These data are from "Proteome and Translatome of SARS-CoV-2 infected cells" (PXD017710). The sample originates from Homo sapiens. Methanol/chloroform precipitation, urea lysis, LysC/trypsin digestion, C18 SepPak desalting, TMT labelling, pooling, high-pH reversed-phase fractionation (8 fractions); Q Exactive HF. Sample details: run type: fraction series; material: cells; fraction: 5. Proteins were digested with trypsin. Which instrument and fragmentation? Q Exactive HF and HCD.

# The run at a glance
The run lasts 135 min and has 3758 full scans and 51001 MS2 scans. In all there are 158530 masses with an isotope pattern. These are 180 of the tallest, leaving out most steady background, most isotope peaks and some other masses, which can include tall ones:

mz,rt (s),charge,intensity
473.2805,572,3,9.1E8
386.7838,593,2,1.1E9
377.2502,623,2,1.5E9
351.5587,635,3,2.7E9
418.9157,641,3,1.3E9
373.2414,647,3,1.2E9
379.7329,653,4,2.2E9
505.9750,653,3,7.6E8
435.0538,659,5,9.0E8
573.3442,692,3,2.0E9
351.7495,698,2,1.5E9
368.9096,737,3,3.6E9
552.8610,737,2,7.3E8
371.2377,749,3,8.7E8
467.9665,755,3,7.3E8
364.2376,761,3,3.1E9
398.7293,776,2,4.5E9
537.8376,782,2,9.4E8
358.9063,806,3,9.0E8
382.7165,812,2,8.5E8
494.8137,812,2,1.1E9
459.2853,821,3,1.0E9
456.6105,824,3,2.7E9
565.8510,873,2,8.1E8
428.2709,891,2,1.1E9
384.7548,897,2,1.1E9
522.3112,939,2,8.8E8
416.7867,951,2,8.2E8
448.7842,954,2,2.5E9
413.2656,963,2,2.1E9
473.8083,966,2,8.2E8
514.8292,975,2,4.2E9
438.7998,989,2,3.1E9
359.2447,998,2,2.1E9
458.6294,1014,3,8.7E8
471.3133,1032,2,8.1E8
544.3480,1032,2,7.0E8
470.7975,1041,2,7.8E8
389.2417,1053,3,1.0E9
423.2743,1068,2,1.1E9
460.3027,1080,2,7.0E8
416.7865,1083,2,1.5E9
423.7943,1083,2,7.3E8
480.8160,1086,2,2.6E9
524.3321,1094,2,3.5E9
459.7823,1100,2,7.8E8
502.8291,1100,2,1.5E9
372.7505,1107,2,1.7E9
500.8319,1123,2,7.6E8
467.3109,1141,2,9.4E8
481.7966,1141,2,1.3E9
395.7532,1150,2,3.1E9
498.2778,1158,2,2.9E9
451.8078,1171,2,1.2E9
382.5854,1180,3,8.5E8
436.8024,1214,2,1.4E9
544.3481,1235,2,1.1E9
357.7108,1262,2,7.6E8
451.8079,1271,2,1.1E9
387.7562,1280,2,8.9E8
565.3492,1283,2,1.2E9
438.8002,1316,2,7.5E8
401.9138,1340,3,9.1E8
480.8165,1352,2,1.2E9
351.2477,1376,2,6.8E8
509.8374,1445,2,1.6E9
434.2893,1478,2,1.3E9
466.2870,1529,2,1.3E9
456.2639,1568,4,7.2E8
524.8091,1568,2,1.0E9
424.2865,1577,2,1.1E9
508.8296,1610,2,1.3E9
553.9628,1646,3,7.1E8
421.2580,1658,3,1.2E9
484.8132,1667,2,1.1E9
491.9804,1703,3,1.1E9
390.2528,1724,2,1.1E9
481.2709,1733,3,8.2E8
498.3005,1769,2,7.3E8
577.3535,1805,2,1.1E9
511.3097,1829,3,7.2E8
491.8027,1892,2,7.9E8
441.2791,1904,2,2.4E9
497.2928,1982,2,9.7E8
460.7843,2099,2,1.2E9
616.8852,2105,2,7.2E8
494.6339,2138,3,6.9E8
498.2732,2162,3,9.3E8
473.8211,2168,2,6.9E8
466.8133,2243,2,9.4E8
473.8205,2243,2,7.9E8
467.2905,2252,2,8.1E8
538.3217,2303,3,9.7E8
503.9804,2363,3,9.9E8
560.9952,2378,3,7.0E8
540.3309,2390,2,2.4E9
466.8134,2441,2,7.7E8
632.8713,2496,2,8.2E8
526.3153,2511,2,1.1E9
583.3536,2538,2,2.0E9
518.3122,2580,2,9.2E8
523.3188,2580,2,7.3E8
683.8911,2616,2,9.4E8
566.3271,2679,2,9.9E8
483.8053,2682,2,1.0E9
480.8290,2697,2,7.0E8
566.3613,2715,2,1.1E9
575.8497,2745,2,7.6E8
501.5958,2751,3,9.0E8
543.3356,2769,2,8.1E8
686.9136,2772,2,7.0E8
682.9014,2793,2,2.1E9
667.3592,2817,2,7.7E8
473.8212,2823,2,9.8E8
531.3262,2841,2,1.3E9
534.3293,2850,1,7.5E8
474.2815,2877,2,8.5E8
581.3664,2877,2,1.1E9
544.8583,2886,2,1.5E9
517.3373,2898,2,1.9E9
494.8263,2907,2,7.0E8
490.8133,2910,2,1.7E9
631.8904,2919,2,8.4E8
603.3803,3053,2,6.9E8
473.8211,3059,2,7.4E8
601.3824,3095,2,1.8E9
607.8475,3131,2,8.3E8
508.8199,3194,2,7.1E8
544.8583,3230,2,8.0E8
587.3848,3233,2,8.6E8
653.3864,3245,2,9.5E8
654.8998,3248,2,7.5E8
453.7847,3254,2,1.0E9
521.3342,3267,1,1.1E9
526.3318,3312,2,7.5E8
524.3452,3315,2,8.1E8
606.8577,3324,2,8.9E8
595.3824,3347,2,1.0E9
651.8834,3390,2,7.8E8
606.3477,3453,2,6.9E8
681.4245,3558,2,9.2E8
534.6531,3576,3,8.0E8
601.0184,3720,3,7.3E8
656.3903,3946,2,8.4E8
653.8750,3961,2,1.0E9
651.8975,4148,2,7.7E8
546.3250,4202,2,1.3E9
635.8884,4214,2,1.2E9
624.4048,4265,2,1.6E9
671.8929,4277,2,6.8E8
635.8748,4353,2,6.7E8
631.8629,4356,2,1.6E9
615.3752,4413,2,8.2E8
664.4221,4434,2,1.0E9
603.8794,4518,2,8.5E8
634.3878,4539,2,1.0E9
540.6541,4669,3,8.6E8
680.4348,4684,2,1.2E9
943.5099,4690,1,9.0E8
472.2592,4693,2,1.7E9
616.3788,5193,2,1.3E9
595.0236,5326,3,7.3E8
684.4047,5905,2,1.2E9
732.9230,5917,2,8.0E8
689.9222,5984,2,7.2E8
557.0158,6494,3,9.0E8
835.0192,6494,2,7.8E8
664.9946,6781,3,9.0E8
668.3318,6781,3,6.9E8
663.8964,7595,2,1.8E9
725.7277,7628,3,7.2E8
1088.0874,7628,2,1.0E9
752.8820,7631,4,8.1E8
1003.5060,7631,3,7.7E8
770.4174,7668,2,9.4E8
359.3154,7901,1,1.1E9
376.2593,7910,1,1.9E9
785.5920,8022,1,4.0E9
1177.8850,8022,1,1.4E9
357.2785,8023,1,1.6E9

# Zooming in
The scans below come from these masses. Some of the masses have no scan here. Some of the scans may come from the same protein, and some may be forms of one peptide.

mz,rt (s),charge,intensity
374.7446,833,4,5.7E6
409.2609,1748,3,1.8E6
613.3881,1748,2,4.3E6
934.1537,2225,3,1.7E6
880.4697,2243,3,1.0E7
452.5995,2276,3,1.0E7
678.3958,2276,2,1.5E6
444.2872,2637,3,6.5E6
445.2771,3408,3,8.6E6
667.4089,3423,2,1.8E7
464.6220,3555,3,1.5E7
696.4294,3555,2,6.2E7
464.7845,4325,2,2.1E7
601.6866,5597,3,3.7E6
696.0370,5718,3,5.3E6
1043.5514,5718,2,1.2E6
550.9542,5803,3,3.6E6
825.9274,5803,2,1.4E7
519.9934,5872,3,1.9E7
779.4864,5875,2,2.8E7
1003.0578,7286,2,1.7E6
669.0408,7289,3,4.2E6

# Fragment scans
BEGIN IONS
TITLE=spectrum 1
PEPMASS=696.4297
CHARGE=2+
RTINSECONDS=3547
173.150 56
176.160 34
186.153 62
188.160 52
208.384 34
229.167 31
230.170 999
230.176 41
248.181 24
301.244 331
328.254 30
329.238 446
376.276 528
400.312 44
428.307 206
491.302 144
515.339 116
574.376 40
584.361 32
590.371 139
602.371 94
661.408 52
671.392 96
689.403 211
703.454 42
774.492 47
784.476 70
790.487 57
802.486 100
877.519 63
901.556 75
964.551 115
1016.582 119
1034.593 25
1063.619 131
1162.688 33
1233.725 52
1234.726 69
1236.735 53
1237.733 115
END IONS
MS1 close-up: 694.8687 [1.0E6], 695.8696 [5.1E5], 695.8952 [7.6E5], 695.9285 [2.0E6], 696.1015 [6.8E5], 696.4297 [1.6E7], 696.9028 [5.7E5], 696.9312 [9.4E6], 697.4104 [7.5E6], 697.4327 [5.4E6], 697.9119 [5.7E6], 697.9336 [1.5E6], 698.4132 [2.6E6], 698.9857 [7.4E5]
Fragment annotation:
m/z 230.170: tag ion
m/z 301.244: a1
m/z 329.238: b1
m/z 376.276: y1
m/z 400.312: a2
m/z 428.307: b2
m/z 491.302: y2
m/z 515.339: b3
m/z 574.376: a4
m/z 584.361: b4-H2O
m/z 590.371: y3
m/z 602.371: b4
m/z 661.408: a5
m/z 671.392: b5-H2O
m/z 689.403: b5
m/z 703.454: y4
m/z 774.492: a6
m/z 784.476: b6-H2O
m/z 790.487: y5
m/z 802.486: b6
m/z 877.519: y6
m/z 901.556: b7
m/z 964.551: y7
m/z 1016.582: b8
m/z 1063.619: y8
Plausible peptides:
- (tmt)-VVSSSIVDK(tmt) (secure)
Protein: 26S proteasome regulatory subunit 10B (PSMC6, P62333)

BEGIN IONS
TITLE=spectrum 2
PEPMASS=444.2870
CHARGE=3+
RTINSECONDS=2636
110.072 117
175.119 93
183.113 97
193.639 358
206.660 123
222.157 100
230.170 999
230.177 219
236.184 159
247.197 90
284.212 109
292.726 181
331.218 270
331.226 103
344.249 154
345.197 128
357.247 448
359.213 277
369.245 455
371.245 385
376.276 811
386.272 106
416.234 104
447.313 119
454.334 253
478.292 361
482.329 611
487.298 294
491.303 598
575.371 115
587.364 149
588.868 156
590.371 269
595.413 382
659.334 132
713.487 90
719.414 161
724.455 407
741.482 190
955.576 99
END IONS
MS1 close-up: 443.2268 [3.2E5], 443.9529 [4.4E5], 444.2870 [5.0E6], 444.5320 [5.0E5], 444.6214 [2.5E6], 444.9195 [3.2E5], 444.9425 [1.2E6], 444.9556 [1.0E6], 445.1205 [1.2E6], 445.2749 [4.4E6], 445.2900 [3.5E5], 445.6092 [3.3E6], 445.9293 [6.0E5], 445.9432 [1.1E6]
Fragment annotation:
m/z 193.639: b1++
m/z 230.170: tag ion
m/z 371.245: b4++
m/z 376.276: y1
m/z 386.272: b1
m/z 478.292: b6++
m/z 482.329: b2-NH3
m/z 491.303: y2
m/z 590.371: y3
m/z 595.413: b3-NH3
m/z 713.487: a4
m/z 719.414: y4
m/z 724.455: b4-NH3
m/z 741.482: b4
m/z 955.576: b6
Plausible peptides:
- (tmt)-RLIEVDK(tmt) (secure)
Protein: Branched-chain-amino-acid aminotransferase, mitochondrial (BCAT2, O15382)

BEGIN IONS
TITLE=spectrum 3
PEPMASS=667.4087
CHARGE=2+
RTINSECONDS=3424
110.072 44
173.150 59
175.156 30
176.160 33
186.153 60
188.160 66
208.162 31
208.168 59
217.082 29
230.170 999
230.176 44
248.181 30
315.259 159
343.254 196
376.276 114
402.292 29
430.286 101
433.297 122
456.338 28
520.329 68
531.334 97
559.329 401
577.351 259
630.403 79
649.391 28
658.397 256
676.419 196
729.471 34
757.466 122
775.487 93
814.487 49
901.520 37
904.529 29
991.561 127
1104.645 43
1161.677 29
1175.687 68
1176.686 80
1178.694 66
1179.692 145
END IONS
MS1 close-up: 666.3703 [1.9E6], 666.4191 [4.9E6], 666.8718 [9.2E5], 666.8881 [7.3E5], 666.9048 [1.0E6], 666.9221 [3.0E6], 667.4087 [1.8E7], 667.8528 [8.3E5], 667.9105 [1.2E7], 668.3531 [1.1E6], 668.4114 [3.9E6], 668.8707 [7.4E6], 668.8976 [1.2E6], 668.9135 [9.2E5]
Fragment annotation:
m/z 217.082: int. SE
m/z 230.170: tag ion
m/z 315.259: a1
m/z 343.254: b1
m/z 376.276: y1
m/z 402.292: a2
m/z 430.286: b2
m/z 433.297: y2
m/z 520.329: y3
m/z 531.334: a3
m/z 559.329: b3
m/z 577.351: y4
m/z 630.403: a4
m/z 658.397: b4
m/z 676.419: y5
m/z 729.471: a5
m/z 757.466: b5
m/z 775.487: y6
m/z 814.487: b6
m/z 901.520: b7
m/z 904.529: y7
m/z 991.561: y8
Plausible peptides:
- (tmt)-LSEVVGSGK(tmt) (secure)
Protein: Lipoamide acyltransferase component of branched-chain alpha-keto acid dehydrogenase complex, mitochondrial (DBT, P11182)

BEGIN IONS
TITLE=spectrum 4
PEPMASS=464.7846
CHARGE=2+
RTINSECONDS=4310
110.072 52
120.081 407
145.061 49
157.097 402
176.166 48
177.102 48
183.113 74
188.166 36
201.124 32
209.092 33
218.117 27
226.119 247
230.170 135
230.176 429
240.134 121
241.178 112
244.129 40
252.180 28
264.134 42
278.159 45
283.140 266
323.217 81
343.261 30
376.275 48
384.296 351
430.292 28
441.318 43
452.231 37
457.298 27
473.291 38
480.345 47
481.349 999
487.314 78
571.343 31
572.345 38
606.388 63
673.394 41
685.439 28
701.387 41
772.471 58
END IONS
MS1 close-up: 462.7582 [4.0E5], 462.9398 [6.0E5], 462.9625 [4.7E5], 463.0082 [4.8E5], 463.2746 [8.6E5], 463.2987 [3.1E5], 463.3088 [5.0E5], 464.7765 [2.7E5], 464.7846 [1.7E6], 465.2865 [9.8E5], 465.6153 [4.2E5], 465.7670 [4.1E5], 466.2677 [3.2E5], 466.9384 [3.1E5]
Fragment annotation: -
Plausible peptides: not identified

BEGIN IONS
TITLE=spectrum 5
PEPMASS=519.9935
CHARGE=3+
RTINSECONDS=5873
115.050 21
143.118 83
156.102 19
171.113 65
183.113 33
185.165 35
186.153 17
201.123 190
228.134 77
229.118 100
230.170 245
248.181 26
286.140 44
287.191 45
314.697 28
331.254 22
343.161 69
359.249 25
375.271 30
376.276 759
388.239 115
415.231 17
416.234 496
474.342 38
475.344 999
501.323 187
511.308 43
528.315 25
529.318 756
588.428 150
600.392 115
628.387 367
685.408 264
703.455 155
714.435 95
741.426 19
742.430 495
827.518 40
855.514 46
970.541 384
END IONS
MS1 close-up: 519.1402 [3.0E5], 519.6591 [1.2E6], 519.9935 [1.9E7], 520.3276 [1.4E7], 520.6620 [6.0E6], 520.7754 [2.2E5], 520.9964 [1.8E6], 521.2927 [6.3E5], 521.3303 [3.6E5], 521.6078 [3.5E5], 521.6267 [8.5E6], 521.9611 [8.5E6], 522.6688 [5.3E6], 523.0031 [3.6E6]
Fragment annotation:
m/z 115.050: int. GG
m/z 143.118: int. GL-CO
m/z 171.113: int. GL
m/z 201.123: int. LD-CO
m/z 228.134: int. GGL
m/z 229.118: int. LD
m/z 230.170: tag ion
m/z 286.140: int. GLD
m/z 287.191: b1
m/z 343.161: int. GGLD
m/z 359.249: y1-NH3
m/z 376.276: y1
m/z 388.239: a2
m/z 416.234: b2
m/z 475.344: y2
m/z 501.323: a3
m/z 511.308: b3-H2O
m/z 529.318: b3
m/z 588.428: y3
m/z 600.392: a4
m/z 628.387: b4
m/z 685.408: b5
m/z 703.455: y4
m/z 714.435: a6
m/z 742.430: b6
m/z 827.518: a7
m/z 855.514: b7
m/z 970.541: b8
Plausible peptides:
- (tmt)-GELVGGLDIVK(tmt) (secure)
Protein: Glutaredoxin-3 (GLRX3, O76003)

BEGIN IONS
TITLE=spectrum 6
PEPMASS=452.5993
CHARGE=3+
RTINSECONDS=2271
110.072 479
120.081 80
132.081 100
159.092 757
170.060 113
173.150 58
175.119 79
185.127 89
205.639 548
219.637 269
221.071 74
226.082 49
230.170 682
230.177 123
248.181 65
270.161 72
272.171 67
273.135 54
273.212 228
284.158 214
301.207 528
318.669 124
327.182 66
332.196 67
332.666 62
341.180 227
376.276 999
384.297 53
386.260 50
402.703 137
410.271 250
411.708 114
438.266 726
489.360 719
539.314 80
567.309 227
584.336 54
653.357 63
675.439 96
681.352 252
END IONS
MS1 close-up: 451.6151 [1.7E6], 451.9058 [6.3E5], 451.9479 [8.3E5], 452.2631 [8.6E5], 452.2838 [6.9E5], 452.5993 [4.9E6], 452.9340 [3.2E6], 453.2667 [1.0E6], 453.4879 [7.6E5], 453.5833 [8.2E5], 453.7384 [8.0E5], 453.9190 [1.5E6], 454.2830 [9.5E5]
Fragment annotation:
m/z 110.072: imm(H)
m/z 159.092: imm(W)
m/z 219.637: b2++
m/z 230.170: tag ion
m/z 273.212: a1
m/z 284.158: b3++
m/z 301.207: b1
m/z 332.666: b4-NH3++
m/z 341.180: b4++
m/z 376.276: y1
m/z 410.271: a2
m/z 438.266: b2
m/z 489.360: y2
m/z 539.314: a3
m/z 567.309: b3
m/z 653.357: a4
m/z 675.439: y3
m/z 681.352: b4
Plausible peptides:
- (tmt)-AHENWLK(tmt) (secure)
Protein: Transport and Golgi organization protein 1 homolog (MIA3, Q5JRA6)

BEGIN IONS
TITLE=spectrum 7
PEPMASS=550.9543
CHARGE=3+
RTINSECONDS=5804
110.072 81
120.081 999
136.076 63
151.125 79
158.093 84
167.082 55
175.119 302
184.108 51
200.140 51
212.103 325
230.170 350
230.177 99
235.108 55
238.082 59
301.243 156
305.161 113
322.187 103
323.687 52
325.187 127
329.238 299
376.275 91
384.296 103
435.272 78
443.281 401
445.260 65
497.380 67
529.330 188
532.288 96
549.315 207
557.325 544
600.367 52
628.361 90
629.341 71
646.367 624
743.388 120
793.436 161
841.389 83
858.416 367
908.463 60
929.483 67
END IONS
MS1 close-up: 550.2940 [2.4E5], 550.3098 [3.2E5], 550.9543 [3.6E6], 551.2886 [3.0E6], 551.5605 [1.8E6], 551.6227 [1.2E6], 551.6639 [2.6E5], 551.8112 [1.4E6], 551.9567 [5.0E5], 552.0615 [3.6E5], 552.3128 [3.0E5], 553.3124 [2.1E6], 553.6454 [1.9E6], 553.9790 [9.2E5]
Fragment annotation:
m/z 120.081: imm(F)
m/z 158.093: y1-NH3
m/z 175.119: y1
m/z 184.108: int. PN-CO
m/z 212.103: int. PN
m/z 230.170: tag ion
m/z 301.243: a1
m/z 305.161: y2-NH3
m/z 322.187: y2
m/z 323.687: y5++
m/z 325.187: int. PNL
m/z 329.238: b1
m/z 435.272: y3
m/z 443.281: b2
m/z 529.330: a3
m/z 532.288: y4-NH3
m/z 549.315: y4
m/z 557.325: b3
m/z 600.367: a4
m/z 628.361: b4
m/z 629.341: y5-NH3
m/z 646.367: y5
m/z 743.388: b5
m/z 793.436: y6
m/z 841.389: b6-NH3
m/z 858.416: b6
m/z 908.463: y7
Plausible peptides:
- (tmt)-VNNADDFPNLFR (secure)
Protein: Acetyl-CoA carboxylase 1 (ACACA, Q13085)

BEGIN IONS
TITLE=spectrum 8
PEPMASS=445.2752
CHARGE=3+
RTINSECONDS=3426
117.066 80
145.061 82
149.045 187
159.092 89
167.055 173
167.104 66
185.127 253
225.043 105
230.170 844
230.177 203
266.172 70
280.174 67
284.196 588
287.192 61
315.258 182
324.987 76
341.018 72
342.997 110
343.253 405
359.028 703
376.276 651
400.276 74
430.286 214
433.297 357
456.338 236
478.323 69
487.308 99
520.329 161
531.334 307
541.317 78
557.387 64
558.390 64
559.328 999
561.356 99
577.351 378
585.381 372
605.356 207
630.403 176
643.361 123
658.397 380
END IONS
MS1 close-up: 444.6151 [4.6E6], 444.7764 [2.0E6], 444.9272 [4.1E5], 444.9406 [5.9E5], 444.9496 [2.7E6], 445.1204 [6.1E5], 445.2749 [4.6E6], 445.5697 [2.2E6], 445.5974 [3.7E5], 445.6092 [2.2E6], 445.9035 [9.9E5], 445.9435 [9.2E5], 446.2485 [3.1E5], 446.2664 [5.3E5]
The same neutral mass as scan 3, at another charge and at about the same time. Shared peaks include that scan's b1, b2, b3, b4, y1, y2, y3 and y4.
Fragment annotation:
m/z 117.066: int. GS-CO
m/z 145.061: int. GS
m/z 230.170: tag ion
m/z 280.174: y4-H2O++
m/z 315.258: a1
m/z 343.253: b1
m/z 376.276: y1
m/z 430.286: b2
m/z 433.297: y2
m/z 520.329: y3
m/z 531.334: a3
m/z 541.317: b3-H2O
m/z 559.328: b3
m/z 577.351: y4
m/z 630.403: a4
m/z 658.397: b4
Plausible peptides:
- (tmt)-LSEVVGSGK(tmt) (secure)
Protein: Lipoamide acyltransferase component of branched-chain alpha-keto acid dehydrogenase complex, mitochondrial (DBT, P11182)

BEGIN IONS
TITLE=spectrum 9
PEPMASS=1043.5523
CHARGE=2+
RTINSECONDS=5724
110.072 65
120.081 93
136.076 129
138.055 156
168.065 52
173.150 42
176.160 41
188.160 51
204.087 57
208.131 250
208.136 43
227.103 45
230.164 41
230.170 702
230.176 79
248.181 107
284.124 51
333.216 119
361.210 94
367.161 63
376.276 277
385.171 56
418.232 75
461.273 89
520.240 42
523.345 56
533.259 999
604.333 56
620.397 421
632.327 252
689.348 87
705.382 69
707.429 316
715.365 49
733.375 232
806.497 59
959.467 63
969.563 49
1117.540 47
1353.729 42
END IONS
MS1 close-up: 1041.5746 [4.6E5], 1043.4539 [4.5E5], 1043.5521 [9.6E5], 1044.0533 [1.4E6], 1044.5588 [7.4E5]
Fragment annotation:
m/z 120.081: imm(F)
m/z 136.076: imm(Y)
m/z 227.103: int. PE
m/z 230.170: tag ion
m/z 284.124: int. PEG
m/z 333.216: a1
m/z 361.210: b1
m/z 376.276: y1
m/z 385.171: int. TPEG
m/z 418.232: b2
m/z 523.345: y2
m/z 533.259: b3
m/z 604.333: a4
m/z 620.397: y3
m/z 632.327: b4
m/z 705.382: a5
m/z 707.429: y4
m/z 715.365: b5-H2O
m/z 733.375: b5
m/z 806.497: y5
m/z 959.467: b7
m/z 969.563: y6
m/z 1117.540: b9
m/z 1353.729: y10
Plausible peptides:
- (tmt)-MGDVTPEGTYVSPFK(tmt) (secure)
Protein: Peroxisomal acyl-coenzyme A oxidase 3 (ACOX3, O15254)

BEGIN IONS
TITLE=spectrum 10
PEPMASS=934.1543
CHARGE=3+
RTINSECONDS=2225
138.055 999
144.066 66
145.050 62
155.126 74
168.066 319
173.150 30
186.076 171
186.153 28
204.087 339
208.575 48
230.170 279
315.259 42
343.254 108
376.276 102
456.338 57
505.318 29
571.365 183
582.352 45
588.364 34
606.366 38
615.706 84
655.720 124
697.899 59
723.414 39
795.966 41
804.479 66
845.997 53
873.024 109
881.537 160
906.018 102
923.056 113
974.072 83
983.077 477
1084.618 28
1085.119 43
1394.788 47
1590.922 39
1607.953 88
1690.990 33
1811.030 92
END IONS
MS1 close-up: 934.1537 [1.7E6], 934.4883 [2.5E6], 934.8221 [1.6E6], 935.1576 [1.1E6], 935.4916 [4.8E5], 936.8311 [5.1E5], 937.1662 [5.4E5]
Fragment annotation:
m/z 138.055: HexNAc fragment
m/z 144.066: HexNAc fragment
m/z 168.066: HexNAc-2H2O
m/z 186.076: HexNAc-H2O
m/z 204.087: HexNAc
m/z 230.170: tag ion
m/z 315.259: a1
m/z 343.254: b1
m/z 376.276: y1
m/z 456.338: b2
m/z 505.318: y2
m/z 571.365: b3
m/z 606.366: y3
m/z 655.720: Y1+++
m/z 723.414: Y2+++
m/z 881.537: Y0++
m/z 983.077: Y1++
m/z 1084.618: Y2++
m/z 1085.119: Y2++ M+1
Plausible peptides:
- (tmt)-LIDNNK(tmt)TEK(tmt), glycosylated (about 1038 Da of glycan, composition uncertain) (probable)
Protein: Prosaposin (PSAP, P07602)

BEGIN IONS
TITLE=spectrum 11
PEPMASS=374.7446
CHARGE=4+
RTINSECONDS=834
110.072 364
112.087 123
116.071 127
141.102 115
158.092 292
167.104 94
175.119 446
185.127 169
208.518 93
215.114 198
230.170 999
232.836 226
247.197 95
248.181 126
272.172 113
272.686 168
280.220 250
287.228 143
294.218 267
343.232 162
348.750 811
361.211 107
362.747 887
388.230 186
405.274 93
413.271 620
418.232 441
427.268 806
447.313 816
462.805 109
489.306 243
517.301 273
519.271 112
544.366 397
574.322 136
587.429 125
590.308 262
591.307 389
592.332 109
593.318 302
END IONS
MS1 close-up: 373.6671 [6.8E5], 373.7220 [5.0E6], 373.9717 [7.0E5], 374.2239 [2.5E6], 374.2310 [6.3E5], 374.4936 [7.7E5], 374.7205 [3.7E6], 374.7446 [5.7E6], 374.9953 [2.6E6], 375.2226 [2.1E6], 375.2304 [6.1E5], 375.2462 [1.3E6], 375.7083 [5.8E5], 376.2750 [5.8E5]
Fragment annotation:
m/z 110.072: imm(H)
m/z 230.170: tag ion
m/z 272.686: y3++
m/z 294.218: b1++
m/z 362.747: b2++
m/z 427.268: b3++
m/z 447.313: y2
m/z 544.366: y3
m/z 587.429: b1
Plausible peptides:
- (tmt)-K(tmt)HEVPAK(tmt) (probable)
Protein: Prosaposin (PSAP, P07602)

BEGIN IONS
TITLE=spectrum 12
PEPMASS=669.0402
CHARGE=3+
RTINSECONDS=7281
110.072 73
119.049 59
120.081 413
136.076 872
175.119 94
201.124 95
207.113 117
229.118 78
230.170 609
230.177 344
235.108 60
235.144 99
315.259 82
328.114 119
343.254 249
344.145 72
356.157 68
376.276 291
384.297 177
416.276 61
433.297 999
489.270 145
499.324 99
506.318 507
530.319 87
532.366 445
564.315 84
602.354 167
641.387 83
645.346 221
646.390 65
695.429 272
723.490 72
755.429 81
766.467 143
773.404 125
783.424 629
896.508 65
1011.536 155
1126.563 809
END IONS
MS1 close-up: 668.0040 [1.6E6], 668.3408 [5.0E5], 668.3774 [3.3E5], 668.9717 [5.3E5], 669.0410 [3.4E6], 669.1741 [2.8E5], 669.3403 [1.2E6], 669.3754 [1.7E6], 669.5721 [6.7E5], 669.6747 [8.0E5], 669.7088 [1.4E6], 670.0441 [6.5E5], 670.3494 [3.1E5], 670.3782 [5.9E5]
Fragment annotation:
m/z 136.076: imm(Y)
m/z 201.124: int. LD-CO
m/z 207.113: int. AY-CO
m/z 229.118: int. LD
m/z 230.170: tag ion
m/z 235.108: int. AY
m/z 315.259: a1
m/z 343.254: b1
m/z 344.145: int. LDD
m/z 376.276: y1
m/z 433.297: y2
m/z 506.318: b2
m/z 532.366: y3
m/z 641.387: a3
m/z 695.429: y4
m/z 755.429: a4
m/z 766.467: y5
m/z 783.424: b4
m/z 896.508: b5
m/z 1011.536: b6
m/z 1126.563: b7
Plausible peptides:
- (tmt)-LYYNLDDIAYVGK(tmt) (secure)
Protein: Lipoamide acyltransferase component of branched-chain alpha-keto acid dehydrogenase complex, mitochondrial (DBT, P11182)

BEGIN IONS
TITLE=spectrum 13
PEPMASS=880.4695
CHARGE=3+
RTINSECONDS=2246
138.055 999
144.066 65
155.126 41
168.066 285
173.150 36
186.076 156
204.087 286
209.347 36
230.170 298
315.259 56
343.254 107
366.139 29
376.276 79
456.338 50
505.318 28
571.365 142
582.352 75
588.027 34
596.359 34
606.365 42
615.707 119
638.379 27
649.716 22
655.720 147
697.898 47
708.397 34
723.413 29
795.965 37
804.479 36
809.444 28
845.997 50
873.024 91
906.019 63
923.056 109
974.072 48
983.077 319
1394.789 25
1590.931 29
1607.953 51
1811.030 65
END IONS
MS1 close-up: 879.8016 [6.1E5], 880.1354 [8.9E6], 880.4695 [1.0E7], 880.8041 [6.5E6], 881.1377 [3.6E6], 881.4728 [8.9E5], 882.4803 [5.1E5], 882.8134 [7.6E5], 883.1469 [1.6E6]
Fragment annotation:
m/z 138.055: HexNAc fragment
m/z 144.066: HexNAc fragment
m/z 168.066: HexNAc-2H2O
m/z 186.076: HexNAc-H2O
m/z 204.087: HexNAc
m/z 230.170: tag ion
m/z 315.259: a1
m/z 343.254: b1
m/z 366.139: HexHexNAc
m/z 376.276: y1
m/z 456.338: b2
m/z 505.318: y2
m/z 571.365: b3
m/z 588.027: Y0+++
m/z 596.359: y6++
m/z 606.365: y3
m/z 655.720: Y1+++
m/z 723.413: Y2+++
m/z 983.077: Y1++
Plausible peptides:
- (tmt)-LIDNNK(tmt)TEK(tmt) plus an N-glycan near 876 Da; its composition is open, taking the precursor as the M+1 isotope peak (probable)
Protein: Prosaposin (PSAP, P07602)

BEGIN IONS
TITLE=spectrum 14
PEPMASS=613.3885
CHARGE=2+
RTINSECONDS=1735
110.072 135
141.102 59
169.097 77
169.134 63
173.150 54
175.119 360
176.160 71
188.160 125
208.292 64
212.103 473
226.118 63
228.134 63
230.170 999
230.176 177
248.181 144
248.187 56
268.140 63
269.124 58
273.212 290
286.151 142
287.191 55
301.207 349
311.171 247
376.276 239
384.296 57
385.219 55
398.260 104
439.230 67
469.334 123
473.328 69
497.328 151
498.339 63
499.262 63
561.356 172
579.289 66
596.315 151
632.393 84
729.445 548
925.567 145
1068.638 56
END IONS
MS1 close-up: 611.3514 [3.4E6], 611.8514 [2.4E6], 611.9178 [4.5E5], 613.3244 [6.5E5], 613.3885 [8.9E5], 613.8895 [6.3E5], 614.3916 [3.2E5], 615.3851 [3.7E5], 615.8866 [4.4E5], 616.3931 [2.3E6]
Fragment annotation:
m/z 226.118: int. PAG
m/z 230.170: tag ion
m/z 273.212: a1
m/z 301.207: b1
m/z 376.276: y1
m/z 398.260: b2
m/z 469.334: a3
m/z 497.328: b3
m/z 561.356: y3
m/z 632.393: y4
m/z 729.445: y5
m/z 925.567: y7
Plausible peptides:
- (tmt)-APVPAGQK(tmt) (secure)
Protein: Sulfite oxidase, mitochondrial (SUOX, P51687)

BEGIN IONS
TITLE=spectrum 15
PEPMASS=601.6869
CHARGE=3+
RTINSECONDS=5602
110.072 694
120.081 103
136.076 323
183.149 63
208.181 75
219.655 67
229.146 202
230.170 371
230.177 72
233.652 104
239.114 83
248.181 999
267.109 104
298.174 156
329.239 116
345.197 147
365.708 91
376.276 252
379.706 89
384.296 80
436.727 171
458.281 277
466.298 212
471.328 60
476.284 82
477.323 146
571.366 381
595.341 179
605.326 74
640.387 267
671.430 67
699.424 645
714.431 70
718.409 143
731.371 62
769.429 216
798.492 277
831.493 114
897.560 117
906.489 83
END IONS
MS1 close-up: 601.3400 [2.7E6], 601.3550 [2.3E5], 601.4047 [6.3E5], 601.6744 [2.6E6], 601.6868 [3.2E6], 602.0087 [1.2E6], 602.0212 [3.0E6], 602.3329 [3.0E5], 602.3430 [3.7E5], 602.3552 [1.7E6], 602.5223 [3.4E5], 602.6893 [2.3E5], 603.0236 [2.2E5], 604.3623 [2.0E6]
Fragment annotation:
m/z 110.072: imm(H)
m/z 136.076: imm(Y)
m/z 230.170: tag ion
m/z 239.114: int. HE-CO
m/z 267.109: int. HE
m/z 345.197: b1
m/z 376.276: y1
m/z 458.281: b2
m/z 477.323: y2
m/z 571.366: b3
m/z 640.387: y3
m/z 671.430: a4
m/z 699.424: b4
m/z 769.429: y4
m/z 798.492: b5
m/z 897.560: b6
m/z 906.489: y5
Plausible peptides:
- (tmt)-DLIQVVHEYTK(tmt) (secure)
Protein: Transport and Golgi organization protein 1 homolog (MIA3, Q5JRA6)

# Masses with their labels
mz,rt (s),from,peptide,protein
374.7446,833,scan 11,(tmt)-K(tmt)HEVPAK(tmt),PSAP
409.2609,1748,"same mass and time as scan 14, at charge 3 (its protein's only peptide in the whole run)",(tmt)-APVPAGQK(tmt),SUOX (rests on one peptide)
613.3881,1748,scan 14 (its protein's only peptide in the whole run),(tmt)-APVPAGQK(tmt),SUOX (rests on one peptide)
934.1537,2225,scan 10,(tmt)-LIDNNK(tmt)TEK(tmt) carrying about 1038 Da of N-glycan of unsettled composition,PSAP
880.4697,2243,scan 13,"(tmt)-LIDNNK(tmt)TEK(tmt) with an N-glycan of about 876 Da, composition not settled, taking the precursor as the M+1 isotope peak",PSAP
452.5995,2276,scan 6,(tmt)-AHENWLK(tmt),MIA3
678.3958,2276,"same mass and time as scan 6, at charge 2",(tmt)-AHENWLK(tmt),MIA3
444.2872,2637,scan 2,(tmt)-RLIEVDK(tmt),BCAT2
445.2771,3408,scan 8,(tmt)-LSEVVGSGK(tmt),DBT
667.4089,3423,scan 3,(tmt)-LSEVVGSGK(tmt),DBT
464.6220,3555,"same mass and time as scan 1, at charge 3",(tmt)-VVSSSIVDK(tmt),PSMC6
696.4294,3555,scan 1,(tmt)-VVSSSIVDK(tmt),PSMC6
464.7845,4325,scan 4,not assigned,-
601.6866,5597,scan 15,(tmt)-DLIQVVHEYTK(tmt),MIA3
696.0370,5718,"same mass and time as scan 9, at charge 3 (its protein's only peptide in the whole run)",(tmt)-MGDVTPEGTYVSPFK(tmt),ACOX3 (rests on one peptide)
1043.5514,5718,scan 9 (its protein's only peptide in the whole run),(tmt)-MGDVTPEGTYVSPFK(tmt),ACOX3 (rests on one peptide)
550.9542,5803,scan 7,(tmt)-VNNADDFPNLFR,ACACA
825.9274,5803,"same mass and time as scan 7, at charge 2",(tmt)-VNNADDFPNLFR,ACACA
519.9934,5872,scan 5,(tmt)-GELVGGLDIVK(tmt),GLRX3
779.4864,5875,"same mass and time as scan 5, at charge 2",(tmt)-GELVGGLDIVK(tmt),GLRX3
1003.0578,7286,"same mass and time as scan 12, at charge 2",(tmt)-LYYNLDDIAYVGK(tmt),DBT
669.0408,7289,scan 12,(tmt)-LYYNLDDIAYVGK(tmt),DBT

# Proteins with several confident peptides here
- Scans 3, 8 and 12: 2 peptides of Lipoamide acyltransferase component of branched-chain alpha-keto acid dehydrogenase complex, mitochondrial (DBT, P11182). These scans cover residues 121-133 and 188-196 of its 482 residues.
- Scans 6 and 15: 2 peptides of Transport and Golgi organization protein 1 homolog (MIA3, Q5JRA6). These scans cover residues 100-110 and 1598-1604 of its 1907 residues.
- Scans 10, 11 and 13: 2 peptides of Prosaposin (PSAP, P07602). These scans cover residues 304-310 and 328-336 of its 524 residues.